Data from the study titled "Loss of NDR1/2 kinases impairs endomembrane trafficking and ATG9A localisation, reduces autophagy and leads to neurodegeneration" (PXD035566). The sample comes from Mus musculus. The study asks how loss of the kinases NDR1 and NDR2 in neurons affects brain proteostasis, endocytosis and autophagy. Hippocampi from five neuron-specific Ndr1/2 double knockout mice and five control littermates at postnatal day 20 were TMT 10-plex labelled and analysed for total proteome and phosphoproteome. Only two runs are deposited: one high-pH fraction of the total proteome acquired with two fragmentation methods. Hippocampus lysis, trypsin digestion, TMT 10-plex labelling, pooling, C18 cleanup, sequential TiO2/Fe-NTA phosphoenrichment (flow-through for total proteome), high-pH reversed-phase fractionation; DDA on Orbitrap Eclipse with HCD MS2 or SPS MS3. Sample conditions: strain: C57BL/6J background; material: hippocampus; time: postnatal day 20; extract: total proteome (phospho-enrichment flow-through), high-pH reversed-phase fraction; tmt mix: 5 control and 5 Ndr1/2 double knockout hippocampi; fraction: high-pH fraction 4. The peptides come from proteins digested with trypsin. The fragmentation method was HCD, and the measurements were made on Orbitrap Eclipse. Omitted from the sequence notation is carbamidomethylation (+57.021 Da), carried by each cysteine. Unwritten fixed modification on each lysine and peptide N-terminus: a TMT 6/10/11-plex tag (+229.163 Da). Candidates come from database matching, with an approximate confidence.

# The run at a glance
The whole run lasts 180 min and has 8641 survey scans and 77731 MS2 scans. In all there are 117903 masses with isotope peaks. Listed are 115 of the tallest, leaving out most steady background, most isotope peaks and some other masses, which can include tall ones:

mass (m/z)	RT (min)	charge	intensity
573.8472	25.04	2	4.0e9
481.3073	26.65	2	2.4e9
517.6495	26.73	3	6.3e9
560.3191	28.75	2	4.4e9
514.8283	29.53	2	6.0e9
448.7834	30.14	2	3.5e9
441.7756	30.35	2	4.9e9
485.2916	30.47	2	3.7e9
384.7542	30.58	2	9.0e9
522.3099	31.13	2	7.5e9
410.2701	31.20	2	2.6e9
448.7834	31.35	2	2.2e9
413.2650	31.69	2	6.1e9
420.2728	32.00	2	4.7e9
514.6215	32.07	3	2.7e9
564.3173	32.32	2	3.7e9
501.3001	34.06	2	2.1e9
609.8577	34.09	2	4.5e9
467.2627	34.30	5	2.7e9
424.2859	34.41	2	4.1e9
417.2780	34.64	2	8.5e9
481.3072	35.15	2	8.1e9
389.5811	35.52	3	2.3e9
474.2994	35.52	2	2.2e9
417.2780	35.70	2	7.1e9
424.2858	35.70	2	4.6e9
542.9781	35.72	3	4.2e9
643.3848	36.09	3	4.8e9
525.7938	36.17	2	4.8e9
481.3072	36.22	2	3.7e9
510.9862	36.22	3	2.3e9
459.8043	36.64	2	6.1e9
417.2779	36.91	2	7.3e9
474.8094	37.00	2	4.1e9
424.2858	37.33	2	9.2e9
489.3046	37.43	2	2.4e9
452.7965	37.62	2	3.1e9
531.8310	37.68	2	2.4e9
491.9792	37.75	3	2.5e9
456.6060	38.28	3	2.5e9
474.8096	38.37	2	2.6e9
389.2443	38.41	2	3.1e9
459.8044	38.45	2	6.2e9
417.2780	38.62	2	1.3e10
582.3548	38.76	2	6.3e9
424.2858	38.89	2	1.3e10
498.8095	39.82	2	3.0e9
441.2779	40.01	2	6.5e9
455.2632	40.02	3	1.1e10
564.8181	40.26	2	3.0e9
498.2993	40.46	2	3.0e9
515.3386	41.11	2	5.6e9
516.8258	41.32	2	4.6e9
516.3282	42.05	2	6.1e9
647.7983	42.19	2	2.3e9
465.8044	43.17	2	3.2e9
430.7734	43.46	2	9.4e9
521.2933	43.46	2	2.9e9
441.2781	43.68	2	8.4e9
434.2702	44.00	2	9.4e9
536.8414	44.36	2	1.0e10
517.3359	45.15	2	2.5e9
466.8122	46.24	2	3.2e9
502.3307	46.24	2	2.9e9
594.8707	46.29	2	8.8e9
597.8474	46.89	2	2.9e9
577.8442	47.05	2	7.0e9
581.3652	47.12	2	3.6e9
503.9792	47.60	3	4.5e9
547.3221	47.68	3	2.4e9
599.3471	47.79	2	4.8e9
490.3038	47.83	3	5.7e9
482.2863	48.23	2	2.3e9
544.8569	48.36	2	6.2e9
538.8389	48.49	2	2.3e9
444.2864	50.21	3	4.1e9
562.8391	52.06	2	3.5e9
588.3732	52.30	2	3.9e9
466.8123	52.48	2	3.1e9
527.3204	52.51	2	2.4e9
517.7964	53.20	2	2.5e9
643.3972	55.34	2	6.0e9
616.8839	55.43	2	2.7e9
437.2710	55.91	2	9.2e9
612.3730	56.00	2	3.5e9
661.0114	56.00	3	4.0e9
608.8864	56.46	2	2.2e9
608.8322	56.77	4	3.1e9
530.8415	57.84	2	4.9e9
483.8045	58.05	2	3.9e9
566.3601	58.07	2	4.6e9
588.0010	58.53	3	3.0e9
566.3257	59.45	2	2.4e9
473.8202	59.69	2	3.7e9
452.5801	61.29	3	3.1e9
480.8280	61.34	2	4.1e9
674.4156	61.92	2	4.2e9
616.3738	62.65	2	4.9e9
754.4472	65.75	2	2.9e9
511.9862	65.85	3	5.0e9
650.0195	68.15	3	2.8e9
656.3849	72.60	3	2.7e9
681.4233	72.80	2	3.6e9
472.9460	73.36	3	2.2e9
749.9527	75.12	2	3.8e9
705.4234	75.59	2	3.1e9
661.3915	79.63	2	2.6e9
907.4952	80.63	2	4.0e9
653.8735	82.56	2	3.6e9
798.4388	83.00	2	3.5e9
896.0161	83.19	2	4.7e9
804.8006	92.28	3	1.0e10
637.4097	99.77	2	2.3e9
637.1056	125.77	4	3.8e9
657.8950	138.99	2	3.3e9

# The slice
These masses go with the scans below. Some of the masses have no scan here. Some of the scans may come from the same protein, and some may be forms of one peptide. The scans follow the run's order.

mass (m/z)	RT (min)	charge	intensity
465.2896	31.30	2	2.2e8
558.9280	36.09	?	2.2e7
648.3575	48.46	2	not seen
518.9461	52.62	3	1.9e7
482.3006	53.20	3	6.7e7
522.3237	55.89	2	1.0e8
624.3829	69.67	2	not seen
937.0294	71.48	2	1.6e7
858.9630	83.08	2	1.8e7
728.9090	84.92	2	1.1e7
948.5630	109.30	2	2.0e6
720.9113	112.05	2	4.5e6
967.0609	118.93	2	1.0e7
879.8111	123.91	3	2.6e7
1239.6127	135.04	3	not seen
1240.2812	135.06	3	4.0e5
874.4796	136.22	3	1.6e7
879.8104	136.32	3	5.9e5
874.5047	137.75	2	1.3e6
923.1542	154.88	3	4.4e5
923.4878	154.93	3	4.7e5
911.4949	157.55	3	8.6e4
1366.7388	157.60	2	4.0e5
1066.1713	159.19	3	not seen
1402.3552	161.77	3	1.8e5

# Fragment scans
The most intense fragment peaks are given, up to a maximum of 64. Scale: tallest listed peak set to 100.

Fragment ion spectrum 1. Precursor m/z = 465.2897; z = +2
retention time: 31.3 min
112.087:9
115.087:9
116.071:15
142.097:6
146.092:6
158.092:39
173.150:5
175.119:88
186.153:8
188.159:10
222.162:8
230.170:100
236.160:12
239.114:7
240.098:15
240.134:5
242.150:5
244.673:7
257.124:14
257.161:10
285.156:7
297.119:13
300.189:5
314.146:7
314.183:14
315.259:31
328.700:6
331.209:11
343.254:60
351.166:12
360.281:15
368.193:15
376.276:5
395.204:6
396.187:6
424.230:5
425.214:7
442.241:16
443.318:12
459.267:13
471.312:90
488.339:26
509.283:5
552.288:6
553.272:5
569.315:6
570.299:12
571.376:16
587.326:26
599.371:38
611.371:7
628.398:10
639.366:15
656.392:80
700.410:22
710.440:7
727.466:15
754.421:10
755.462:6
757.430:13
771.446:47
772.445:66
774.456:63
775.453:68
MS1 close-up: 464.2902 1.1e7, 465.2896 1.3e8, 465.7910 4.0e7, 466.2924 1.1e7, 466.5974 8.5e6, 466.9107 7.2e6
Top hit: IAGQVGR
Reliability: 0.45
Other possibilities: IAGQGVR, probability 0.15; something unlisted, probability 0.40
Two adjacent residues could be the other way round.
Source protein: F-box only protein 41 (Fbxo41, Q6NS60), if the peptide is right
Ion assignments for the first candidate: 230.170 intact tag, 471.312 b(3), 175.119 y(1), 343.254 b(1), 158.092 y(1)-NH3, 599.371 b(4), 315.259 a(1), 587.326 y(6), 571.376 a(4), 442.241 y(4)-NH3, 727.466 a(6), 314.183 y(3)-NH3, 257.124 int(AGQ), 459.267 y(4), 443.318 a(3), 570.299 y(6)-NH3, 331.209 y(3), 112.087 imm R-NH3, 285.156 int(GQV), 755.462 b(6)

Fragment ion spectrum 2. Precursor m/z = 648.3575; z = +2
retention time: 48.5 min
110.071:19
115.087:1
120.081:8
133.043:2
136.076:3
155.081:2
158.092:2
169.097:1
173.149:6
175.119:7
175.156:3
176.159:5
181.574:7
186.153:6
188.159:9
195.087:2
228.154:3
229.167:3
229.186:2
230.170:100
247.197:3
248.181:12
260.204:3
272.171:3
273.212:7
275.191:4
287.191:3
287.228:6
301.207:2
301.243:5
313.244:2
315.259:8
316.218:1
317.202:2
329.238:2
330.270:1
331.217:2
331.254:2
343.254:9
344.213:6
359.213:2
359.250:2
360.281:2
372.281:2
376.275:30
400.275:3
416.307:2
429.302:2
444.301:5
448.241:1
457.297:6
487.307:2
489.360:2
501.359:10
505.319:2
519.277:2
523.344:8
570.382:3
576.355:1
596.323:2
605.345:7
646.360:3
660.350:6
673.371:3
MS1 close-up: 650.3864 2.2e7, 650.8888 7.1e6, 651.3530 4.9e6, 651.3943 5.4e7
Top hit: unidentified

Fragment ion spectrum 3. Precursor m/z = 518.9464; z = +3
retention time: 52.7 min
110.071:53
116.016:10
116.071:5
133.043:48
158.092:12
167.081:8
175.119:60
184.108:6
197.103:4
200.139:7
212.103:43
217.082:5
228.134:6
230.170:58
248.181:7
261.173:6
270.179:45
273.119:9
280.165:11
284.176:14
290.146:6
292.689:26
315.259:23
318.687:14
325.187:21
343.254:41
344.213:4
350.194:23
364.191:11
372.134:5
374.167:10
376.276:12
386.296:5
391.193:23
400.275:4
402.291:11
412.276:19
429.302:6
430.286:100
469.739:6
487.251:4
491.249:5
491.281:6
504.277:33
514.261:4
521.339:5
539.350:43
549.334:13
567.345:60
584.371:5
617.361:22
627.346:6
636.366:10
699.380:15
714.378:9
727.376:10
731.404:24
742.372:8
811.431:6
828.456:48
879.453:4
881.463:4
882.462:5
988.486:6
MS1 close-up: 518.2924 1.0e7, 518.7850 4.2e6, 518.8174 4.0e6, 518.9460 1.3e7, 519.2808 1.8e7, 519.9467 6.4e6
Top hit: ISHCPNILTDR
Reliability: 0.99
Source protein: F-box only protein 41 (Fbxo41, Q6NS60)
Ion assignments: 430.286 b(2), 175.119 y(1), 567.345 b(3), 230.170 intact tag, 110.071 imm H, 828.456 y(7), 133.043 imm C(cam), 212.103 int(PN), 539.350 a(3), 343.254 b(1), 504.277 y(4), 731.404 y(6), 315.259 a(1), 391.193 y(3), 617.361 y(5), 325.187 int(PNI), 412.276 b(2)-H2O, 699.380 a(4), 284.176 b(3)^2, 549.334 b(3)-H2O, 158.092 y(1)-NH3, 402.291 a(2), 364.191 b(4)^2, 727.376 b(4), 374.167 y(3)-NH3, 273.119 y(2)-NH3, 714.378 y(6)-NH3, 200.139 int(NI-CO), 184.108 int(PN-CO), 469.739 b(6)^2, 290.146 y(2), 811.431 y(7)-NH3, 228.134 int(NI), 988.486 y(8), 372.134 int(CPN), 217.082 int(TD), 487.251 y(4)-NH3

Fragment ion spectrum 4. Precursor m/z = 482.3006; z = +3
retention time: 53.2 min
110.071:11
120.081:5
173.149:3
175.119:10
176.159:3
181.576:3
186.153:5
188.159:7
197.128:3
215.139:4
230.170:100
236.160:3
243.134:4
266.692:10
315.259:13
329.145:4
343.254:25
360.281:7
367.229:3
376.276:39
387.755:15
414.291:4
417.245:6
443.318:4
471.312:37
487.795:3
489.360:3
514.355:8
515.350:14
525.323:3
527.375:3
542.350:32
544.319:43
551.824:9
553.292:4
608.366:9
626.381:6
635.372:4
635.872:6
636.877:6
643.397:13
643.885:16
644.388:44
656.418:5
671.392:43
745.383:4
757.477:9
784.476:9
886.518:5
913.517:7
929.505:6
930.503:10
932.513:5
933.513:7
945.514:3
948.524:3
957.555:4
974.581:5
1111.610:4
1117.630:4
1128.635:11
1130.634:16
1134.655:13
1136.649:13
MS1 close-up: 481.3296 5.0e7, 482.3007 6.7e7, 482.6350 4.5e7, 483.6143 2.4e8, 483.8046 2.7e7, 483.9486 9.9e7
Top hit: LQAELERK
Reliability: 0.99
Source protein: F-box only protein 41 (Fbxo41, Q6NS60)
Ion assignments: 230.170 intact tag, 644.388 y(3)-NH3, 671.392 b(4), 376.276 y(1), 471.312 b(2), 542.350 b(3), 343.254 b(1), 387.755 y(4)^2, 515.350 y(2)-NH3, 643.397 a(4), 315.259 a(1), 266.692 y(2)^2, 551.824 y(7)^2, 784.476 b(5), 757.477 y(4)-NH3, 514.355 a(3), 913.517 b(6), 974.581 y(6), 886.518 y(5)-NH3, 215.139 int(EL-CO), 329.145 int(QAE), 443.318 a(2), 957.555 y(6)-NH3, 243.134 int(EL), 487.795 y(6)^2, 525.323 b(3)-NH3

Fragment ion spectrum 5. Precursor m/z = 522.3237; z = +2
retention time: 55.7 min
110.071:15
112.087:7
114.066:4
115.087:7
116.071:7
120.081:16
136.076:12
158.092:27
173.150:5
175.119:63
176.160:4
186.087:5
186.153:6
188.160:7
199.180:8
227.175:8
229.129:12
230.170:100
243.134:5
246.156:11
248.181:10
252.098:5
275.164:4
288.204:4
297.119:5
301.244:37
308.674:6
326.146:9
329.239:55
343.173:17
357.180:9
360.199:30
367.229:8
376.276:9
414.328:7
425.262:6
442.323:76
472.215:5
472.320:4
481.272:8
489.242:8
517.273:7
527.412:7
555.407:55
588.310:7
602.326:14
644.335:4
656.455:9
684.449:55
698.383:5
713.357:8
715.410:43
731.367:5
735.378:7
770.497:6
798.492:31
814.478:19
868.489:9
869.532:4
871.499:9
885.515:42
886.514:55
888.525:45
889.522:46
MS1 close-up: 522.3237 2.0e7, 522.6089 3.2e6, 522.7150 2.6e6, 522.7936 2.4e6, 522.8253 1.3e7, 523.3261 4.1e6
Top hit: VLLENAR
Reliability: 0.99
Source protein: F-box only protein 41 (Fbxo41, Q6NS60)
Ion assignments: 230.170 intact tag, 442.323 b(2), 175.119 y(1), 555.407 b(3), 329.239 b(1), 684.449 b(4), 715.410 y(6), 301.244 a(1), 798.492 b(5), 360.199 y(3), 158.092 y(1)-NH3, 343.173 y(3)-NH3, 602.326 y(5), 229.129 y(2)-NH3, 246.156 y(2), 656.455 a(4), 227.175 int(LL), 489.242 y(4), 199.180 int(LL-CO), 527.412 a(3), 414.328 a(2), 112.087 imm R-NH3, 770.497 a(5), 243.134 int(LE), 698.383 y(6)-NH3, 186.087 int(NA), 472.215 y(4)-NH3, 869.532 b(6)

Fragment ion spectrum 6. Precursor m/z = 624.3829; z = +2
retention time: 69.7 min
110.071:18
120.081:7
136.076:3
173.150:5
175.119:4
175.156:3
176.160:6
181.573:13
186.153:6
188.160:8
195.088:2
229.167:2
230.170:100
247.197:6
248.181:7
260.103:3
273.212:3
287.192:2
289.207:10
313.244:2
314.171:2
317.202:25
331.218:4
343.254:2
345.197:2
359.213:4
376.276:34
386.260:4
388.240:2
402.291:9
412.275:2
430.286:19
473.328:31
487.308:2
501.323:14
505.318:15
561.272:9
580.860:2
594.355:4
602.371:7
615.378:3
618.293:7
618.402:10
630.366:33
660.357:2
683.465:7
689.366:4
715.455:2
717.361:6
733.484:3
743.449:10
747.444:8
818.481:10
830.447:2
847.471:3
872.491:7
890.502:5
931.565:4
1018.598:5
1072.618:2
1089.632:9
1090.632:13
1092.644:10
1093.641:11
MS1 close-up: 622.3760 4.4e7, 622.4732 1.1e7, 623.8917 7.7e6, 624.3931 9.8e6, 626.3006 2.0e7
Top hit: SLAEIEK
Reliability: 0.50
Other possibilities: SLAELEK, probability 0.50
The I/L forms fit the peaks equally well.
Source protein: Multivesicular body subunit 12B (Mvb12b, Q6KAU4) (or a close relative)
Ion assignments for the first candidate: 230.170 intact tag, 376.276 y(1), 630.366 b(4), 473.328 a(3), 317.202 b(1), 430.286 b(2), 505.318 y(2), 501.323 b(3), 618.402 y(3), 818.481 y(5), 289.207 a(1), 743.449 b(5), 402.291 a(2), 747.444 y(4), 602.371 a(4), 872.491 b(6), 931.565 y(6), 615.378 p-H2O^2, 715.455 a(5), 412.275 b(2)-H2O, 487.308 y(2)-H2O, 314.171 int(LAE)
Looks chimeric with: ESDGVLKPLPK, charge 3, m/z 624.06; its peaks: 561.272 b(3), 618.293 b(4), 683.465 y(4), 717.361 b(5), 830.447 b(6)

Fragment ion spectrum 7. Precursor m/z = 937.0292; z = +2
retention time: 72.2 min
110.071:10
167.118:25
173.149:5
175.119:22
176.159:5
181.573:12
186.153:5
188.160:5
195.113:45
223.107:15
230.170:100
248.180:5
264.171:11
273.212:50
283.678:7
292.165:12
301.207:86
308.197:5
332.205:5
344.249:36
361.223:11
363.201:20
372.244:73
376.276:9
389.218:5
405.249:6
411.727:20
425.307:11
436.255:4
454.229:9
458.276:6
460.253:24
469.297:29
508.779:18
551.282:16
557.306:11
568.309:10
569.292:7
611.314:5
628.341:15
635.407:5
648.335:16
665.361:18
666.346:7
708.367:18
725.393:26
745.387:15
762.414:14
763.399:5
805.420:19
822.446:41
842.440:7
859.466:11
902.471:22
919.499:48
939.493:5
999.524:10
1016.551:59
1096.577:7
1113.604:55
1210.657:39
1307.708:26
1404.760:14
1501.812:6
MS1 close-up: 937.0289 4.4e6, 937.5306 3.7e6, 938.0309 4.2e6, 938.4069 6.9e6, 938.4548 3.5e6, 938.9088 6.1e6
Top hit: AAPPPPPPPPPPLGADR
Reliability: 0.99
Source protein: Serine/threonine-protein phosphatase 2B catalytic subunit beta isoform (Ppp3cb, P48453)
Ion assignments: 230.170 intact tag, 301.207 b(1), 372.244 b(2), 1016.551 y(10), 1113.604 y(11), 273.212 a(1), 919.499 y(9), 195.113 int(PP), 822.446 y(8), 1210.657 y(12), 344.249 a(2), 469.297 b(3), 1307.708 y(13), 725.393 y(7), 167.118 int(PP-CO), 460.253 y(9)^2, 902.471 y(9)-NH3, 175.119 y(1), 411.727 y(8)^2, 363.201 int(APPP), 805.420 y(8)-NH3, 508.779 y(10)^2, 708.367 y(7)-NH3, 551.282 int(PPLGAD), 628.341 y(6), 1404.760 y(14), 292.165 int(PPP), 557.306 y(11)^2, 999.524 y(10)-NH3, 454.229 int(PLGAD), 1096.577 y(11)-NH3, 1501.812 y(15), 405.249 int(PPPL), 389.218 int(PPPP), 308.197 int(PPL), 611.314 y(6)-NH3, 436.255 int(PPLGA)

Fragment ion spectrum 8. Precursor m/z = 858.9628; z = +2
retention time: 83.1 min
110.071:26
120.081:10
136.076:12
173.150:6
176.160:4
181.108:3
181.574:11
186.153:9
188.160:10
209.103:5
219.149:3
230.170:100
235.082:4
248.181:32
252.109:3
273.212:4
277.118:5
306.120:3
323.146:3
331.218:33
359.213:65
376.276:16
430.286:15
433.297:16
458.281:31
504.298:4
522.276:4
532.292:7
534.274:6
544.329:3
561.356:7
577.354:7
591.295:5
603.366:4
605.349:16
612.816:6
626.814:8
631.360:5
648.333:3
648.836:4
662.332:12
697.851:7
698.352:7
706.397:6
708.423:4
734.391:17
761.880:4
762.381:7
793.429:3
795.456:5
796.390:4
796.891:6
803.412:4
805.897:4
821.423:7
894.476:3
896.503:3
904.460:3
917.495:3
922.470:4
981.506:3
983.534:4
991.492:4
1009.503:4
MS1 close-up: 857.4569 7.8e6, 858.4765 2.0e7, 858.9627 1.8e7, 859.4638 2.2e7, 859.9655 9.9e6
Top hit: EVFESTSFQGK
Reliability: 0.99
Source protein: F-box only protein 41 (Fbxo41, Q6NS60)
Ion assignments: 230.170 intact tag, 359.213 b(1), 331.218 a(1), 458.281 b(2), 734.391 b(4), 433.297 y(2), 376.276 y(1), 605.349 b(3), 430.286 a(2), 120.081 imm F, 821.423 b(5), 561.356 y(3), 577.354 a(3), 706.397 a(4), 795.456 y(5), 277.118 int(FE), 991.492 b(7)-H2O, 708.423 y(4), 983.534 y(7), 922.470 b(6), 803.412 b(5)-H2O, 1009.503 b(7), 544.329 y(3)-NH3, 896.503 y(6), 904.460 b(6)-H2O, 894.476 a(6), 793.429 a(5), 981.506 a(7)

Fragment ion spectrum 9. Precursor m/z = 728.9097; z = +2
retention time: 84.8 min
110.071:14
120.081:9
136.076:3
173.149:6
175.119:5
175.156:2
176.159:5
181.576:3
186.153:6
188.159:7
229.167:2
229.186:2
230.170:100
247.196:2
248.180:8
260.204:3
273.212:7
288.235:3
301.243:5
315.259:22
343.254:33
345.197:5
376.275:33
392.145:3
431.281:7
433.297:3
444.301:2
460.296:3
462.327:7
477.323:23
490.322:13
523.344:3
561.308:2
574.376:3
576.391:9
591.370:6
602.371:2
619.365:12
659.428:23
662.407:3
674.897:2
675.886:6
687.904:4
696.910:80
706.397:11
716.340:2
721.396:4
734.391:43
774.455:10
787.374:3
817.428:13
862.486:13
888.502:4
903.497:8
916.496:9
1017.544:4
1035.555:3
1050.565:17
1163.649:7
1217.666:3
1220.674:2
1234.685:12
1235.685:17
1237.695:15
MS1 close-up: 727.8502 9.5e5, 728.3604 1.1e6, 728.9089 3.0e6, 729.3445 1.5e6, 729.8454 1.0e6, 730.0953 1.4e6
Top hit: LFEDM[+15.9949]VTK
Reliability: 0.99
Source protein: F-box only protein 41 (Fbxo41, Q6NS60)
Ion assignments: 230.170 intact tag, 696.910 p-CH4SO^2, 734.391 b(4), 343.254 b(1), 376.275 y(1), 477.323 y(2), 659.428 y(4)-CH4SO, 315.259 a(1), 1050.565 y(7)-CH4SO, 490.322 b(2), 817.428 b(5)-CH4SO, 619.365 b(3), 706.397 y(4)-NH3, 774.455 y(5)-CH4SO, 576.391 y(3), 916.496 b(6)-CH4SO, 120.081 imm F, 903.497 y(6)-CH4SO, 462.327 a(2), 591.370 a(3), 1017.544 b(7)-CH4SO, 460.296 y(2)-NH3, 392.145 int(FED)

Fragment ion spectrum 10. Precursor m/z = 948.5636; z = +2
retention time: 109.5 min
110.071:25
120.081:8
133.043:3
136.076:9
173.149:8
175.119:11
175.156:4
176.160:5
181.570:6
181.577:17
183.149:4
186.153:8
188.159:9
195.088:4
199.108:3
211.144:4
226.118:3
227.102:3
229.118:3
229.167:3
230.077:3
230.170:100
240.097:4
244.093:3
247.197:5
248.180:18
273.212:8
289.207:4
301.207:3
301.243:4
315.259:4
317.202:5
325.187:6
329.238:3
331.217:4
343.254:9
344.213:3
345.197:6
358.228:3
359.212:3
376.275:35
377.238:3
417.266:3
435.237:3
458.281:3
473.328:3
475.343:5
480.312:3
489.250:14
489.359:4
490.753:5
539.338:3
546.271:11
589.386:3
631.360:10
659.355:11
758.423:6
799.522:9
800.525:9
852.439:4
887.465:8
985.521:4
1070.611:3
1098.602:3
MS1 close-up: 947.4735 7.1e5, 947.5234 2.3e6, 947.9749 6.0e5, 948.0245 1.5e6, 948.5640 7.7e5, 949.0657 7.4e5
Top hit: SGDGIVEPIPLNVK
Reliability: 0.99
Source protein: G patch domain-containing protein 11 (Gpatch11, Q3UFS4)
Ion assignments: 230.170 intact tag, 376.275 y(1), 489.250 b(3), 659.355 b(5), 546.271 b(4), 631.360 a(5), 800.525 y(5) isotope, 799.522 y(5), 887.465 b(7), 758.423 b(6), 325.187 int(PLN), 317.202 b(1), 475.343 y(2), 289.207 a(1), 230.077 int(GDG), 589.386 y(3)

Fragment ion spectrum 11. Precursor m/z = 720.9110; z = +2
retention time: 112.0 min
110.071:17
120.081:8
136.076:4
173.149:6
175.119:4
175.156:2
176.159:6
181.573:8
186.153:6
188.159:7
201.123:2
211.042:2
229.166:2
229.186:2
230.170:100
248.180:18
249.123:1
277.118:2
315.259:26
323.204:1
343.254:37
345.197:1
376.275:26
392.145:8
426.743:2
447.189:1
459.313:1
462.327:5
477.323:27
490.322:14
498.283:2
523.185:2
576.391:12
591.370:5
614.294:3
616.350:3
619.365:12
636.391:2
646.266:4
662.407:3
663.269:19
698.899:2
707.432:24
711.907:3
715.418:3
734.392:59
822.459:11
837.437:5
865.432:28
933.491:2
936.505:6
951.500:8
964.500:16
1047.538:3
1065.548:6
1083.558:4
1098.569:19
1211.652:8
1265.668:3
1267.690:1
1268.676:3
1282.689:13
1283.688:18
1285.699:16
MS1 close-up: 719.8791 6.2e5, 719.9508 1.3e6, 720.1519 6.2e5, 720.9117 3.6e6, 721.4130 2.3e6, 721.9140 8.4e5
Relative to scan 9, the neutral mass is about 16.00 Da lighter. Shared peaks include that scan's b(1), b(2), b(3), b(4), y(1), y(2) and y(3).
Top hit: LFEDMVTK
Reliability: 0.99
Source protein: F-box only protein 41 (Fbxo41, Q6NS60)
Ion assignments: 230.170 intact tag, 734.392 b(4), 343.254 b(1), 865.432 b(5), 477.323 y(2), 315.259 a(1), 376.275 y(1), 707.432 y(4), 1098.569 y(7), 964.500 b(6), 490.322 b(2), 576.391 y(3), 619.365 b(3), 822.459 y(5), 392.145 int(FED), 951.500 y(6), 120.081 imm F, 936.505 a(6), 1065.548 b(7), 462.327 a(2), 837.437 a(5), 591.370 a(3), 711.907 p-H2O^2, 1047.538 b(7)-H2O, 933.491 y(6)-H2O, 523.185 int(FEDM), 277.118 int(FE), 201.123 int(VT), 459.313 y(2)-H2O, 249.123 int(FE-CO), 447.189 int(DMVT)

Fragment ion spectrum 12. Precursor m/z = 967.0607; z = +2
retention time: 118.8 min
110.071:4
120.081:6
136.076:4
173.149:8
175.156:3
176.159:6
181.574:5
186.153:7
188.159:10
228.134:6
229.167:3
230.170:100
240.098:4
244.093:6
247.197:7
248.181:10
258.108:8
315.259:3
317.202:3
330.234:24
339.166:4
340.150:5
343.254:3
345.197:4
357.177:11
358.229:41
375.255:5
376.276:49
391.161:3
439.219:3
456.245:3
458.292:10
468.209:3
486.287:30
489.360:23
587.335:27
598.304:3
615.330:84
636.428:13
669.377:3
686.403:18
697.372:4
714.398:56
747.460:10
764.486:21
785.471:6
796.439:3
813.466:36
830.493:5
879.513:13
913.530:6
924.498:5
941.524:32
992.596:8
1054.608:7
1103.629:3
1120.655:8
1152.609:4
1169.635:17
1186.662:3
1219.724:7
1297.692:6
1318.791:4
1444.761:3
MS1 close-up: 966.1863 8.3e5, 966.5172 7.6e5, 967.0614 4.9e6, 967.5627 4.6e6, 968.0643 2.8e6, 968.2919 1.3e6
Top hit: QQEVVQIDQFLK
Reliability: 0.99
Source protein: F-box only protein 41 (Fbxo41, Q6NS60)
Ion assignments: 230.170 intact tag, 615.330 b(3), 714.398 b(4), 376.276 y(1), 358.229 b(1), 813.466 b(5), 941.524 b(6), 486.287 b(2), 587.335 a(3), 330.234 a(1), 489.360 y(2), 764.486 y(4), 686.403 a(4), 1169.635 b(8), 636.428 y(3), 879.513 y(5), 357.177 int(QEV), 458.292 a(2), 747.460 y(4)-NH3, 258.108 int(QE), 992.596 y(6), 1120.655 y(7), 1219.724 y(8), 1054.608 b(7), 785.471 a(5), 1297.692 b(9), 228.134 int(VQ), 913.530 a(6), 244.093 int(DQ), 120.081 imm F, 924.498 b(6)-NH3, 697.372 b(4)-NH3, 1152.609 b(8)-NH3, 240.098 int(QE-H2O), 1318.791 y(9), 339.166 int(QEV-H2O), 1103.629 y(7)-NH3, 598.304 b(3)-NH3, 1444.761 b(10), 456.245 int(QEVV), 796.439 b(5)-NH3, 391.161 int(DQF)

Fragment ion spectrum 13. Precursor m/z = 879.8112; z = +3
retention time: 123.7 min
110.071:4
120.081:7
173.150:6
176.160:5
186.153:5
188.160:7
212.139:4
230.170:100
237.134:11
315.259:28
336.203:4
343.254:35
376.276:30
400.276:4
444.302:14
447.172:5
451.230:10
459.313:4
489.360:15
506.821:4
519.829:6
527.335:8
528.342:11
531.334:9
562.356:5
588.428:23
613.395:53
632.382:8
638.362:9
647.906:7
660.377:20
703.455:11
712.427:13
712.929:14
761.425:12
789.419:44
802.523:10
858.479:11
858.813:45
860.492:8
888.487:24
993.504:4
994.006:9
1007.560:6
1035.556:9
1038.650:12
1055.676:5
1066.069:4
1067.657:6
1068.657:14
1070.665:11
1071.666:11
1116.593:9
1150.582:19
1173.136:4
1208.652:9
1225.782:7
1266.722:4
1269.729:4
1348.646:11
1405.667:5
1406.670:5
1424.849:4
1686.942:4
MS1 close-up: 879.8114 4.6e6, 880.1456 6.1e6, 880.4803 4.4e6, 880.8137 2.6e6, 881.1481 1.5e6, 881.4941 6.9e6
Top hit: LTSEEVFDM[+15.9949]DGIPRVDVLK
Reliability: 0.99
Source protein: Serine/threonine-protein phosphatase 2B catalytic subunit beta isoform (Ppp3cb, P48453)
Ion assignments: 230.170 intact tag, 613.395 y(9)^2, 789.419 b(5), 343.254 b(1), 376.276 y(1), 315.259 a(1), 888.487 b(6), 588.428 y(3), 660.377 b(4), 1150.582 b(8), 489.360 y(2), 444.302 b(2), 761.425 a(5), 1038.650 y(7)-NH3, 528.342 y(7)^2, 1348.646 b(10)-CH4SO, 858.479 p-CH4SO^3, 703.455 y(4), 802.523 y(5), 1035.556 b(7), 531.334 b(3), 632.382 a(4), 860.492 a(6), 120.081 imm F, 1225.782 y(9), 519.829 y(7)-NH3^2, 1007.560 a(7), 1406.670 b(11)-CH4SO isotope, 1055.676 y(7), 1405.667 b(11)-CH4SO, 447.172 int(TSEE)

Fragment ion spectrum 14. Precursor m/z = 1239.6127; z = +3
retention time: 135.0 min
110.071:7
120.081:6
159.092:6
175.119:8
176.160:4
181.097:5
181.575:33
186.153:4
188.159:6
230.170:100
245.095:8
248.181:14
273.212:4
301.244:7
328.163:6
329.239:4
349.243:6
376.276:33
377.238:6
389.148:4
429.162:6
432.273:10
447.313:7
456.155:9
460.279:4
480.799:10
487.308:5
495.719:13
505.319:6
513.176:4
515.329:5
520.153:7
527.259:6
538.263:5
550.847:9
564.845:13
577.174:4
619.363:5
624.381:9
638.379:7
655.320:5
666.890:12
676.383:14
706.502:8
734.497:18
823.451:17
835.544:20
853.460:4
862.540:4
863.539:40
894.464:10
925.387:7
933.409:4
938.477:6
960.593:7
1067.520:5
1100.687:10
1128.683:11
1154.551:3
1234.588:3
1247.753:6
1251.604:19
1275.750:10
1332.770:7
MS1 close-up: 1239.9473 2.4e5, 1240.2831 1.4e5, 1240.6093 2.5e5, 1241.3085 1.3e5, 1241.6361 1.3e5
Top hit: FKEPPAFGPM[+15.9949]CDLLWSDPSEDFGNEK
Reliability: 0.99
Source protein: Serine/threonine-protein phosphatase 2B catalytic subunit beta isoform (Ppp3cb, P48453)
Ion assignments: 230.170 intact tag, 863.539 b(3), 376.276 y(1), 835.544 a(3), 1251.604 y(9), 734.497 b(2), 823.451 y(5), 676.383 y(4), 564.845 b(6)^2, 666.890 b(8)^2, 1128.683 b(6), 432.273 b(3)^2, 1100.687 a(6), 480.799 b(4)^2, 1275.750 b(7), 245.095 int(PM[+15.9949]), 706.502 a(2), 1332.770 b(8), 960.593 b(4), 520.153 int(PM[+15.9949]CD), 638.379 b(7)^2, 505.319 y(2), 159.092 imm W, 377.238 b(1), 120.081 imm F, 349.243 a(1), 938.477 y(6), 1247.753 a(7), 429.162 int(DPSE), 487.308 y(2)-H2O, 619.363 y(3), 1067.520 y(7), 389.148 int(CDL), 1154.551 y(8), 1234.588 y(9)-NH3

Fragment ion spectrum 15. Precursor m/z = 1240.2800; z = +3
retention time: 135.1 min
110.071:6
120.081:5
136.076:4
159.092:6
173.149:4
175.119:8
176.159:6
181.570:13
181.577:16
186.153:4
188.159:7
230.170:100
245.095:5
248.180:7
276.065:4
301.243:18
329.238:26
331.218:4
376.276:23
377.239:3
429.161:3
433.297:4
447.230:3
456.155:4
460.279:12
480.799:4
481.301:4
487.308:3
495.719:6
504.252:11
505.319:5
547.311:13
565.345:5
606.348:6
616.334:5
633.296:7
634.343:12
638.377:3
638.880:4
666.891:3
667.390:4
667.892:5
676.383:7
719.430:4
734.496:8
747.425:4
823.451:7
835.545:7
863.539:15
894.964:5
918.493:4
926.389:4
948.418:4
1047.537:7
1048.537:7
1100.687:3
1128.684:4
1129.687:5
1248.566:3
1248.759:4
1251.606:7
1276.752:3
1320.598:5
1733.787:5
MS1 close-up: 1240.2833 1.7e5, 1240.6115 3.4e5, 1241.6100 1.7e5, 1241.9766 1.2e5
Top hit: FKEPPAFGPM[+15.9949]CDLLWSDPSEDFGNEK picked at isotope +2
Reliability: 0.60
Other possibilities: FKEPPAFGPMCDLLW[+15.9949]SDPSEDFGNEK picked at isotope +2, probability 0.25; something unlisted, probability 0.15
The fragments leave the site open.
Source protein: Serine/threonine-protein phosphatase 2B catalytic subunit beta isoform (Ppp3cb, P48453)
Ion assignments for the first candidate: 230.170 intact tag, 376.276 y(1), 863.539 b(3), 734.496 b(2), 823.451 y(5), 1251.606 y(9), 835.545 a(3), 676.383 y(4), 159.092 imm W, 120.081 imm F, 667.892 b(8)^2 2nd isotope, 505.319 y(2), 1129.687 b(6) isotope, 667.390 b(8)^2 isotope, 481.301 b(4)^2 isotope, 480.799 b(4)^2, 638.880 b(7)^2 isotope, 1128.684 b(6), 638.377 b(7)^2, 666.891 b(8)^2, 429.161 int(DPSE), 487.308 y(2)-H2O, 1100.687 a(6), 377.239 b(1)

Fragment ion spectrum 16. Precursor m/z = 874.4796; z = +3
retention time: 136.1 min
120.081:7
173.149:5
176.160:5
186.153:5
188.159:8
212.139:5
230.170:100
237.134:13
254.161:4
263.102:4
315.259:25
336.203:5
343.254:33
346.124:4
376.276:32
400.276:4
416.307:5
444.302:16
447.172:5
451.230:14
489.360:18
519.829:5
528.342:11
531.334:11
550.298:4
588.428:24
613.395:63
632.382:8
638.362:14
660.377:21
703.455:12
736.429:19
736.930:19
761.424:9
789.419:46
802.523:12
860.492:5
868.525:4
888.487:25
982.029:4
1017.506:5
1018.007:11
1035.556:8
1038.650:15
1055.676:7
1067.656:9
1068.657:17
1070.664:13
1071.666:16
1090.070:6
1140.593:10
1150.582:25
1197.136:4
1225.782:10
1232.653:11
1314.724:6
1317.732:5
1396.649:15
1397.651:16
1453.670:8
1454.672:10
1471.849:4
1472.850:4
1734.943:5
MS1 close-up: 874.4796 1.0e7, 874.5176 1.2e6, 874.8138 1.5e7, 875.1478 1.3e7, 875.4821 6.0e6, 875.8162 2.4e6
Compared with scan 13, this peptide measures about 15.99 Da lighter. Shared peaks include that scan's y(2), y(3), y(4), y(5), y(7), y(7)^2, y(9) and y(9)^2.
Top hit: LTSEEVFDMDGIPRVDVLK
Reliability: 0.99
Source protein: Serine/threonine-protein phosphatase 2B catalytic subunit beta isoform (Ppp3cb, P48453)
Ion assignments: 230.170 intact tag, 613.395 y(9)^2, 789.419 b(5), 343.254 b(1), 376.276 y(1), 888.487 b(6), 315.259 a(1), 1150.582 b(8), 588.428 y(3), 660.377 b(4), 736.930 y(11)^2 isotope, 736.429 y(11)^2, 489.360 y(2), 444.302 b(2), 1397.651 b(10) isotope, 1038.650 y(7)-NH3, 1396.649 b(10), 703.455 y(4), 802.523 y(5), 1018.007 b(16)^2 isotope, 528.342 y(7)^2, 531.334 b(3), 1454.672 b(11) isotope, 1225.782 y(9), 761.424 a(5), 632.382 a(4), 1453.670 b(11), 1035.556 b(7), 120.081 imm F, 1055.676 y(7), 519.829 y(7)-NH3^2, 1017.506 b(16)^2, 860.492 a(6), 416.307 a(2), 447.172 int(TSEE), 346.124 int(SEE), 263.102 int(FD), 1472.850 y(11) isotope, 1471.849 y(11), 254.161 int(PR)

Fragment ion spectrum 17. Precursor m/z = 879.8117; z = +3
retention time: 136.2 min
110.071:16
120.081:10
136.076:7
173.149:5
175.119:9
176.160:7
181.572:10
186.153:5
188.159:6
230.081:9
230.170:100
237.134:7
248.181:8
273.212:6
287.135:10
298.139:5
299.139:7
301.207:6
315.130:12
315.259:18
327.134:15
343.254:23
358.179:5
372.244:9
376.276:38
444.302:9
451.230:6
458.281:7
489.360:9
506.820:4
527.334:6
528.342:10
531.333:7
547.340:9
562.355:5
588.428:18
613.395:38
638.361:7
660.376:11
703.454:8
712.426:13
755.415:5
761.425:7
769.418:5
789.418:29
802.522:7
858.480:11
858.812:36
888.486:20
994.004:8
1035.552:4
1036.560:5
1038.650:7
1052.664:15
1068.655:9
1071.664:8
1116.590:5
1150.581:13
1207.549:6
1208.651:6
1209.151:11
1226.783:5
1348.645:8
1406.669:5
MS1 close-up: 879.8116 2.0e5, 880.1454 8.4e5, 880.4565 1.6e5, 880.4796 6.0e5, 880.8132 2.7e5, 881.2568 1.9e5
The same precursor as scan 13, but 12 min later. The peaks in common include that scan's b(8), y(1), y(2), y(3), y(4), y(5), y(7)^2 and y(9)^2.
Top hit: LTSEEVFDM[+15.9949]DGIPRVDVLK
Reliability: 0.99
Source protein: Serine/threonine-protein phosphatase 2B catalytic subunit beta isoform (Ppp3cb, P48453)
Ion assignments: 230.170 intact tag, 613.395 y(9)^2, 376.276 y(1), 789.418 b(5), 343.254 b(1), 888.486 b(6), 315.259 a(1), 588.428 y(3), 1150.581 b(8), 660.376 b(4), 858.480 p-CH4SO^3, 528.342 y(7)^2, 120.081 imm F, 489.360 y(2), 444.302 b(2), 1348.645 b(10)-CH4SO, 703.454 y(4), 1038.650 y(7)-NH3, 761.425 a(5), 531.333 b(3), 802.522 y(5), 1036.560 b(7) isotope, 1035.552 b(7)

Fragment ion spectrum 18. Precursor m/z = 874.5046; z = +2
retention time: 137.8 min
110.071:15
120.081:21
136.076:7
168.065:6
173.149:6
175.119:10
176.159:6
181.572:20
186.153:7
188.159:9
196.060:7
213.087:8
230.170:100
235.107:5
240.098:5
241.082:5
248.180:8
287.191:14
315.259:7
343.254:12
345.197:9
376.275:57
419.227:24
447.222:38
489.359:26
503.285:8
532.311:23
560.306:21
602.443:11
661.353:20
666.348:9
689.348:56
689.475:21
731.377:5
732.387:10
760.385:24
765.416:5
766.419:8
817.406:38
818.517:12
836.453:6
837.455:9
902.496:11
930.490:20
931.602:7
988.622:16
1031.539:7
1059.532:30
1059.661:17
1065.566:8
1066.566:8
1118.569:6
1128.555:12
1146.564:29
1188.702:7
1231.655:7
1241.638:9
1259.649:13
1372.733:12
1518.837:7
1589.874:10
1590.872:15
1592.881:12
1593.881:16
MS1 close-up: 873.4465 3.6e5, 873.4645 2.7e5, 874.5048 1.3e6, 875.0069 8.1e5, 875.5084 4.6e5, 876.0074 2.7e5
Top hit: GCLEAGLESLLK
Reliability: 0.99
Source protein: F-box only protein 41 (Fbxo41, Q6NS60)
Ion assignments: 230.170 intact tag, 376.275 y(1), 689.348 b(4), 817.406 b(6), 447.222 b(2), 1059.532 b(8), 1146.564 b(9), 489.359 y(2), 760.385 b(5), 419.227 a(2), 532.311 a(3), 689.475 y(4), 560.306 b(3), 930.490 b(7), 661.353 a(4), 1059.661 y(8), 988.622 y(7), 287.191 b(1), 1259.649 b(10), 1372.733 b(11), 1128.555 b(9)-H2O, 818.517 y(5), 902.496 a(7), 602.443 y(3), 732.387 a(5), 1241.638 b(10)-H2O, 1188.702 y(9), 1231.655 a(10), 931.602 y(6), 1031.539 a(8), 1118.569 a(9)

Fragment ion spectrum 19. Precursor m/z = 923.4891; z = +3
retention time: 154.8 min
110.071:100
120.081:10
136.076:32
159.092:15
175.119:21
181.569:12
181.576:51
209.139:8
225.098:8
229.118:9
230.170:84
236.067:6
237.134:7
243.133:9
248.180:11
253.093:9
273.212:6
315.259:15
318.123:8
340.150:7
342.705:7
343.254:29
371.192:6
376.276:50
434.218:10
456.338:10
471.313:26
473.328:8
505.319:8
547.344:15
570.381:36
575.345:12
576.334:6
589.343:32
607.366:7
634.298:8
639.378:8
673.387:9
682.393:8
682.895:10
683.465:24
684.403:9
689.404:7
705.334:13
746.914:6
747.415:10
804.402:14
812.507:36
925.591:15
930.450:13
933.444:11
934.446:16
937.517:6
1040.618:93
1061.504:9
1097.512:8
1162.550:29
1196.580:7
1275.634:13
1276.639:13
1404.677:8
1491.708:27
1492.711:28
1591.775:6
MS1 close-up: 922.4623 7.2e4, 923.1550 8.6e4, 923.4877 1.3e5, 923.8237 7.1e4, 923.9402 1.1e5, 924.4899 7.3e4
Top hit: LQVLELDHVSEITQEVAAEVCR picked at isotope +1
Reliability: 0.99
Source protein: F-box only protein 41 (Fbxo41, Q6NS60)
Ion assignments: 110.071 imm H, 1040.618 b(7), 230.170 intact tag, 812.507 b(5), 570.381 b(3), 589.343 b(8)^2, 1162.550 y(10), 343.254 b(1), 1492.711 y(13) isotope, 1491.708 y(13), 471.313 b(2), 683.465 b(4), 175.119 y(1), 934.446 y(8) isotope, 315.259 a(1), 925.591 b(6), 804.402 y(7), 1276.639 y(11) isotope, 705.334 y(6), 1275.634 y(11), 933.444 y(8), 682.895 b(10)^2 isotope, 434.218 y(3), 747.415 b(11)^2 isotope, 673.387 b(10)-H2O^2, 253.093 int(DH), 229.118 int(LD), 243.133 int(LE), 1061.504 y(9), 209.139 int(HV-CO), 682.393 b(10)^2, 225.098 int(DH-CO), 1404.677 y(12), 318.123 y(2)-NH3, 634.298 y(5), 237.134 int(HV), 371.192 int(EVAA), 746.914 b(11)^2

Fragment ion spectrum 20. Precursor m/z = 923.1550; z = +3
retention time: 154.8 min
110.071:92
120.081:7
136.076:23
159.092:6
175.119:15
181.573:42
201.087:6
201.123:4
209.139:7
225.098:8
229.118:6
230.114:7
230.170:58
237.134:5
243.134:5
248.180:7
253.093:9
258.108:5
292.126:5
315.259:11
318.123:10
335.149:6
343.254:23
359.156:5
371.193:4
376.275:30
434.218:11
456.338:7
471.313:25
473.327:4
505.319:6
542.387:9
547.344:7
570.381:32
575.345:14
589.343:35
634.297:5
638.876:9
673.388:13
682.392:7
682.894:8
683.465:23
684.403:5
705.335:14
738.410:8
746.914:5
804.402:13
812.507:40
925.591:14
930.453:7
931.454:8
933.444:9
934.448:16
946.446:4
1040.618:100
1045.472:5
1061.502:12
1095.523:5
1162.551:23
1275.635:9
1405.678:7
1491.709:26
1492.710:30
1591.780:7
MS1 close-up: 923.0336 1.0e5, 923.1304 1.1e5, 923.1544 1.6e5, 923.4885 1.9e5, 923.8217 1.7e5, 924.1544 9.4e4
Top hit: LQVLELDHVSEITQEVAAEVCR
Reliability: 0.99
Source protein: F-box only protein 41 (Fbxo41, Q6NS60)
Ion assignments: 1040.618 b(7), 110.071 imm H, 230.170 intact tag, 812.507 b(5), 589.343 b(8)^2, 570.381 b(3), 1492.710 y(13) isotope, 1491.709 y(13), 471.313 b(2), 1162.551 y(10), 683.465 b(4), 343.254 b(1), 175.119 y(1), 925.591 b(6), 705.335 y(6), 804.402 y(7), 673.388 b(10)-H2O^2, 1061.502 y(9), 434.218 y(3), 315.259 a(1), 318.123 y(2)-NH3, 1275.635 y(11), 638.876 b(9)^2, 933.444 y(8), 253.093 int(DH), 542.387 a(3), 225.098 int(DH-CO), 682.894 b(10)^2 isotope, 682.392 b(10)^2, 230.114 int(TQ), 209.139 int(HV-CO), 229.118 int(LD), 335.149 y(2), 201.087 int(AE), 359.156 int(TQE), 237.134 int(HV), 634.297 y(5), 243.134 int(LE), 258.108 int(QE), 746.914 b(11)^2, 201.123 int(LD-CO), 371.193 int(EVAA)

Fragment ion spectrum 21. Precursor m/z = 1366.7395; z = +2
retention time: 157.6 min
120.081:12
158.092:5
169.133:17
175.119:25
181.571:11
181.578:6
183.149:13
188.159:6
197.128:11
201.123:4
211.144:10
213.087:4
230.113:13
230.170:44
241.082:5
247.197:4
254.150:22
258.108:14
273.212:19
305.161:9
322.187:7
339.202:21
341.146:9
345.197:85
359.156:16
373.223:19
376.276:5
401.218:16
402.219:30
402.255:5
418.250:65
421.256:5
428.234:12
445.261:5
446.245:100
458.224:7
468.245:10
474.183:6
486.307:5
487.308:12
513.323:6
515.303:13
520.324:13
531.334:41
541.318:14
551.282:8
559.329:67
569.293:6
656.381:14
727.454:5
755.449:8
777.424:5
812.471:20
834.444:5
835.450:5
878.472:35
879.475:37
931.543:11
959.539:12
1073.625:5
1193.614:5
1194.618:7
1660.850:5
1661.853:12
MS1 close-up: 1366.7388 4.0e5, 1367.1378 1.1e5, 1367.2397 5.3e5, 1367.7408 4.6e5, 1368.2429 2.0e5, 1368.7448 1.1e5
Top hit: DTLPVGFIPIQETVDTQEVVFR
Reliability: 0.99
Source protein: Multivesicular body subunit 12B (Mvb12b, Q6KAU4)
Ion assignments: 446.245 b(2), 345.197 b(1), 559.329 b(3), 418.250 a(2), 230.170 intact tag, 531.334 a(3), 879.475 y(7) isotope, 878.472 y(7), 175.119 y(1), 254.150 int(PVG), 339.202 int(PIQ), 812.471 b(6), 169.133 int(PV-CO), 401.218 int(PVGF), 359.156 int(QET), 541.318 b(3)-H2O, 258.108 int(QE), 656.381 b(4), 183.149 int(LP-CO), 230.113 int(TQ), 520.324 y(4), 959.539 b(7), 428.234 b(2)-H2O, 120.081 imm F, 931.543 a(7), 197.128 int(PV), 211.144 int(LP), 468.245 int(PIQE), 305.161 y(2)-NH3, 341.146 int(QET-H2O), 755.449 b(5), 458.224 int(QETV), 322.187 y(2), 1194.618 y(10) isotope, 474.183 int(DTQE), 569.293 int(PIQET), 421.256 y(3), 1193.614 y(10), 727.454 a(5), 777.424 y(6), 1660.850 y(14), 158.092 y(1)-NH3, 201.123 int(TV)

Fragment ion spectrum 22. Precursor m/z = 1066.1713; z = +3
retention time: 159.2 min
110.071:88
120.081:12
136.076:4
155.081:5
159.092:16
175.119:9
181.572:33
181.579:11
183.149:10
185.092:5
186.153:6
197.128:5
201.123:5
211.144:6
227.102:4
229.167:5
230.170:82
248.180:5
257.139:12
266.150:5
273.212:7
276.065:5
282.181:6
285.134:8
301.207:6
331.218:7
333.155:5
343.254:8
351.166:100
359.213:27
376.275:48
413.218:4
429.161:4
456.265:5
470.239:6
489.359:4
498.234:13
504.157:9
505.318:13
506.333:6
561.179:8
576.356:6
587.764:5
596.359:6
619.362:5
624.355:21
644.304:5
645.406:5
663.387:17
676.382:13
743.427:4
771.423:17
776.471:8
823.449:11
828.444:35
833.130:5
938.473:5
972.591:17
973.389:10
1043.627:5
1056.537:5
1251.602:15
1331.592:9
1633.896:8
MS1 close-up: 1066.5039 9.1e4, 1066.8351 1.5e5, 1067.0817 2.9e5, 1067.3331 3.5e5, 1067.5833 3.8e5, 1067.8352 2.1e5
Compared with scan 14, this peptide measures about 520.32 Da lighter. Recurring here: scan 14's y(1), y(2), y(3), y(4), y(5), y(6) and y(9).
Top hit: EPPAFGPMCDLLWSDPSEDFGNEK
Reliability: 0.99
Source protein: Serine/threonine-protein phosphatase 2B catalytic subunit beta isoform (Ppp3cb, P48453)
Ion assignments: 230.170 intact tag, 376.275 y(1), 828.444 b(6), 359.213 b(1), 624.355 b(4), 771.423 b(5), 159.092 imm W, 1251.602 y(9), 676.382 y(4), 505.318 y(2), 120.081 imm F, 823.449 y(5), 1331.592 b(10), 504.157 int(PMCD), 331.218 a(1), 470.239 int(PPAFG), 596.359 a(4), 266.150 int(PPA), 1056.537 b(8), 938.473 y(6), 456.265 b(2), 619.362 y(3), 743.427 a(5), 413.218 int(PPAF), 429.161 int(DPSE)

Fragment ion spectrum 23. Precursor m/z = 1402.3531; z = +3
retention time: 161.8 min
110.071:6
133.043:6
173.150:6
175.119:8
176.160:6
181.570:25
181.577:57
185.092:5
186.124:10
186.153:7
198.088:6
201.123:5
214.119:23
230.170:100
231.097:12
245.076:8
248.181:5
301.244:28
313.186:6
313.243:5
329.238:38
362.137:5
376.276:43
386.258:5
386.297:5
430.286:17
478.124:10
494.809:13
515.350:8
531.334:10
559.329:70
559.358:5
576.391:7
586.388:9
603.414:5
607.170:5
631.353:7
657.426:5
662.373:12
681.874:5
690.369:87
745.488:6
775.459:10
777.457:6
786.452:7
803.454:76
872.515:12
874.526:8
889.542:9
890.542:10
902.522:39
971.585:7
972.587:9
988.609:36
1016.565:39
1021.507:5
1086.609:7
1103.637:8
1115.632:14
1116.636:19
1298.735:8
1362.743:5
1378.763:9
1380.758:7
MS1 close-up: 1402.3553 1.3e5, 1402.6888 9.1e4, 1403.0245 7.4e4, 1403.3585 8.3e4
Top hit: VTEMLVNVLSICSDDELM[+15.9949]TEGEDQFDVGSAAARK picked at isotope +1
Reliability: 0.90
Source protein: Serine/threonine-protein phosphatase 2B catalytic subunit beta isoform (Ppp3cb, P48453)
Ion assignments: 230.170 intact tag, 690.369 b(4), 803.454 b(5), 559.329 b(3), 376.276 y(1), 1016.565 b(7), 902.522 b(6), 329.238 b(1), 988.609 y(8), 301.244 a(1), 214.119 int(VN), 1116.636 b(8) isotope, 430.286 b(2), 1115.632 b(8), 494.809 y(8)^2, 872.515 y(7)-NH3, 662.373 a(4), 231.097 int(TE), 186.124 int(VN-CO), 890.542 y(7) isotope, 478.124 int(CSDD), 775.459 a(5), 531.334 a(3), 889.542 y(7), 972.587 y(8)-NH3 isotope, 1378.763 y(11), 586.388 y(3)-NH3, 874.526 a(6), 245.076 int(DE), 515.350 y(2)-NH3, 1103.637 y(9), 971.585 y(8)-NH3, 1086.609 y(9)-NH3, 133.043 imm C(cam), 313.186 int(VNV), 745.488 y(5), 201.123 int(LS), 603.414 y(3), 362.137 int(TEM), 657.426 y(4)-NH3

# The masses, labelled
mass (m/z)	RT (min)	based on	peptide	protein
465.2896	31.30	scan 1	IAGQVGR (only a guess)	Fbxo41, if the peptide is right
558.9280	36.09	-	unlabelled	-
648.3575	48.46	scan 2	unlabelled	-
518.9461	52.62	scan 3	ISHCPNILTDR	Fbxo41
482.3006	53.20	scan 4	LQAELERK	Fbxo41
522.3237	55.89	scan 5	VLLENAR	Fbxo41
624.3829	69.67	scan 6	SLAEIEK (I or L uncertain)	Mvb12b (or a close relative)
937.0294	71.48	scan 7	AAPPPPPPPPPPLGADR	Ppp3cb
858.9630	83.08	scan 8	EVFESTSFQGK	Fbxo41
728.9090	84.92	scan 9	LFEDM[+15.9949]VTK	Fbxo41
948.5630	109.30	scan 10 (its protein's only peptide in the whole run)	SGDGIVEPIPLNVK	Gpatch11 (rests on one peptide)
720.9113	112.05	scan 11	LFEDMVTK	Fbxo41
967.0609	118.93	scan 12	QQEVVQIDQFLK	Fbxo41
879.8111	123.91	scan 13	LTSEEVFDM[+15.9949]DGIPRVDVLK	Ppp3cb
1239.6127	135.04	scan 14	FKEPPAFGPM[+15.9949]CDLLWSDPSEDFGNEK	Ppp3cb
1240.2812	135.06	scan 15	FKEPPAFGPM[+15.9949]CDLLWSDPSEDFGNEK picked at isotope +2 (site uncertain)	Ppp3cb
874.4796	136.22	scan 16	LTSEEVFDMDGIPRVDVLK	Ppp3cb
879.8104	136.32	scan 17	LTSEEVFDM[+15.9949]DGIPRVDVLK	Ppp3cb
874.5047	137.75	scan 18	GCLEAGLESLLK	Fbxo41
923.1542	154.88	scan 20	LQVLELDHVSEITQEVAAEVCR	Fbxo41
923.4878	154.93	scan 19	LQVLELDHVSEITQEVAAEVCR picked at isotope +1	Fbxo41
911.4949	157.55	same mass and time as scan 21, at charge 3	DTLPVGFIPIQETVDTQEVVFR	Mvb12b
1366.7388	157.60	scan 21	DTLPVGFIPIQETVDTQEVVFR	Mvb12b
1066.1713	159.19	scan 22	EPPAFGPMCDLLWSDPSEDFGNEK	Ppp3cb
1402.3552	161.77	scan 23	VTEMLVNVLSICSDDELM[+15.9949]TEGEDQFDVGSAAARK picked at isotope +1	Ppp3cb

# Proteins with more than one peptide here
- Scans 3, 4, 5, 8, 9, 11, 12, 18, 19 and 20: 8 peptides of F-box only protein 41 (Fbxo41, Q6NS60). These scans cover residues 82-92, 235-242, 299-310, 590-596, 640-651, 662-672, 768-789 and 844-851 of its 873 residues. Scan 1 may belong here too.
- Scans 6 and 21: 2 peptides of Multivesicular body subunit 12B (Mvb12b, Q6KAU4). These scans cover residues 119-140 and 282-288 of its 317 residues. 1 of the peptides could also come from a close relative.
- Scans 7, 13, 14, 15, 16, 17, 22 and 23: 5 peptides of Serine/threonine-protein phosphatase 2B catalytic subunit beta isoform (Ppp3cb, P48453). These scans cover residues 9-25, 38-56, 227-252 and 370-403 of its 525 residues.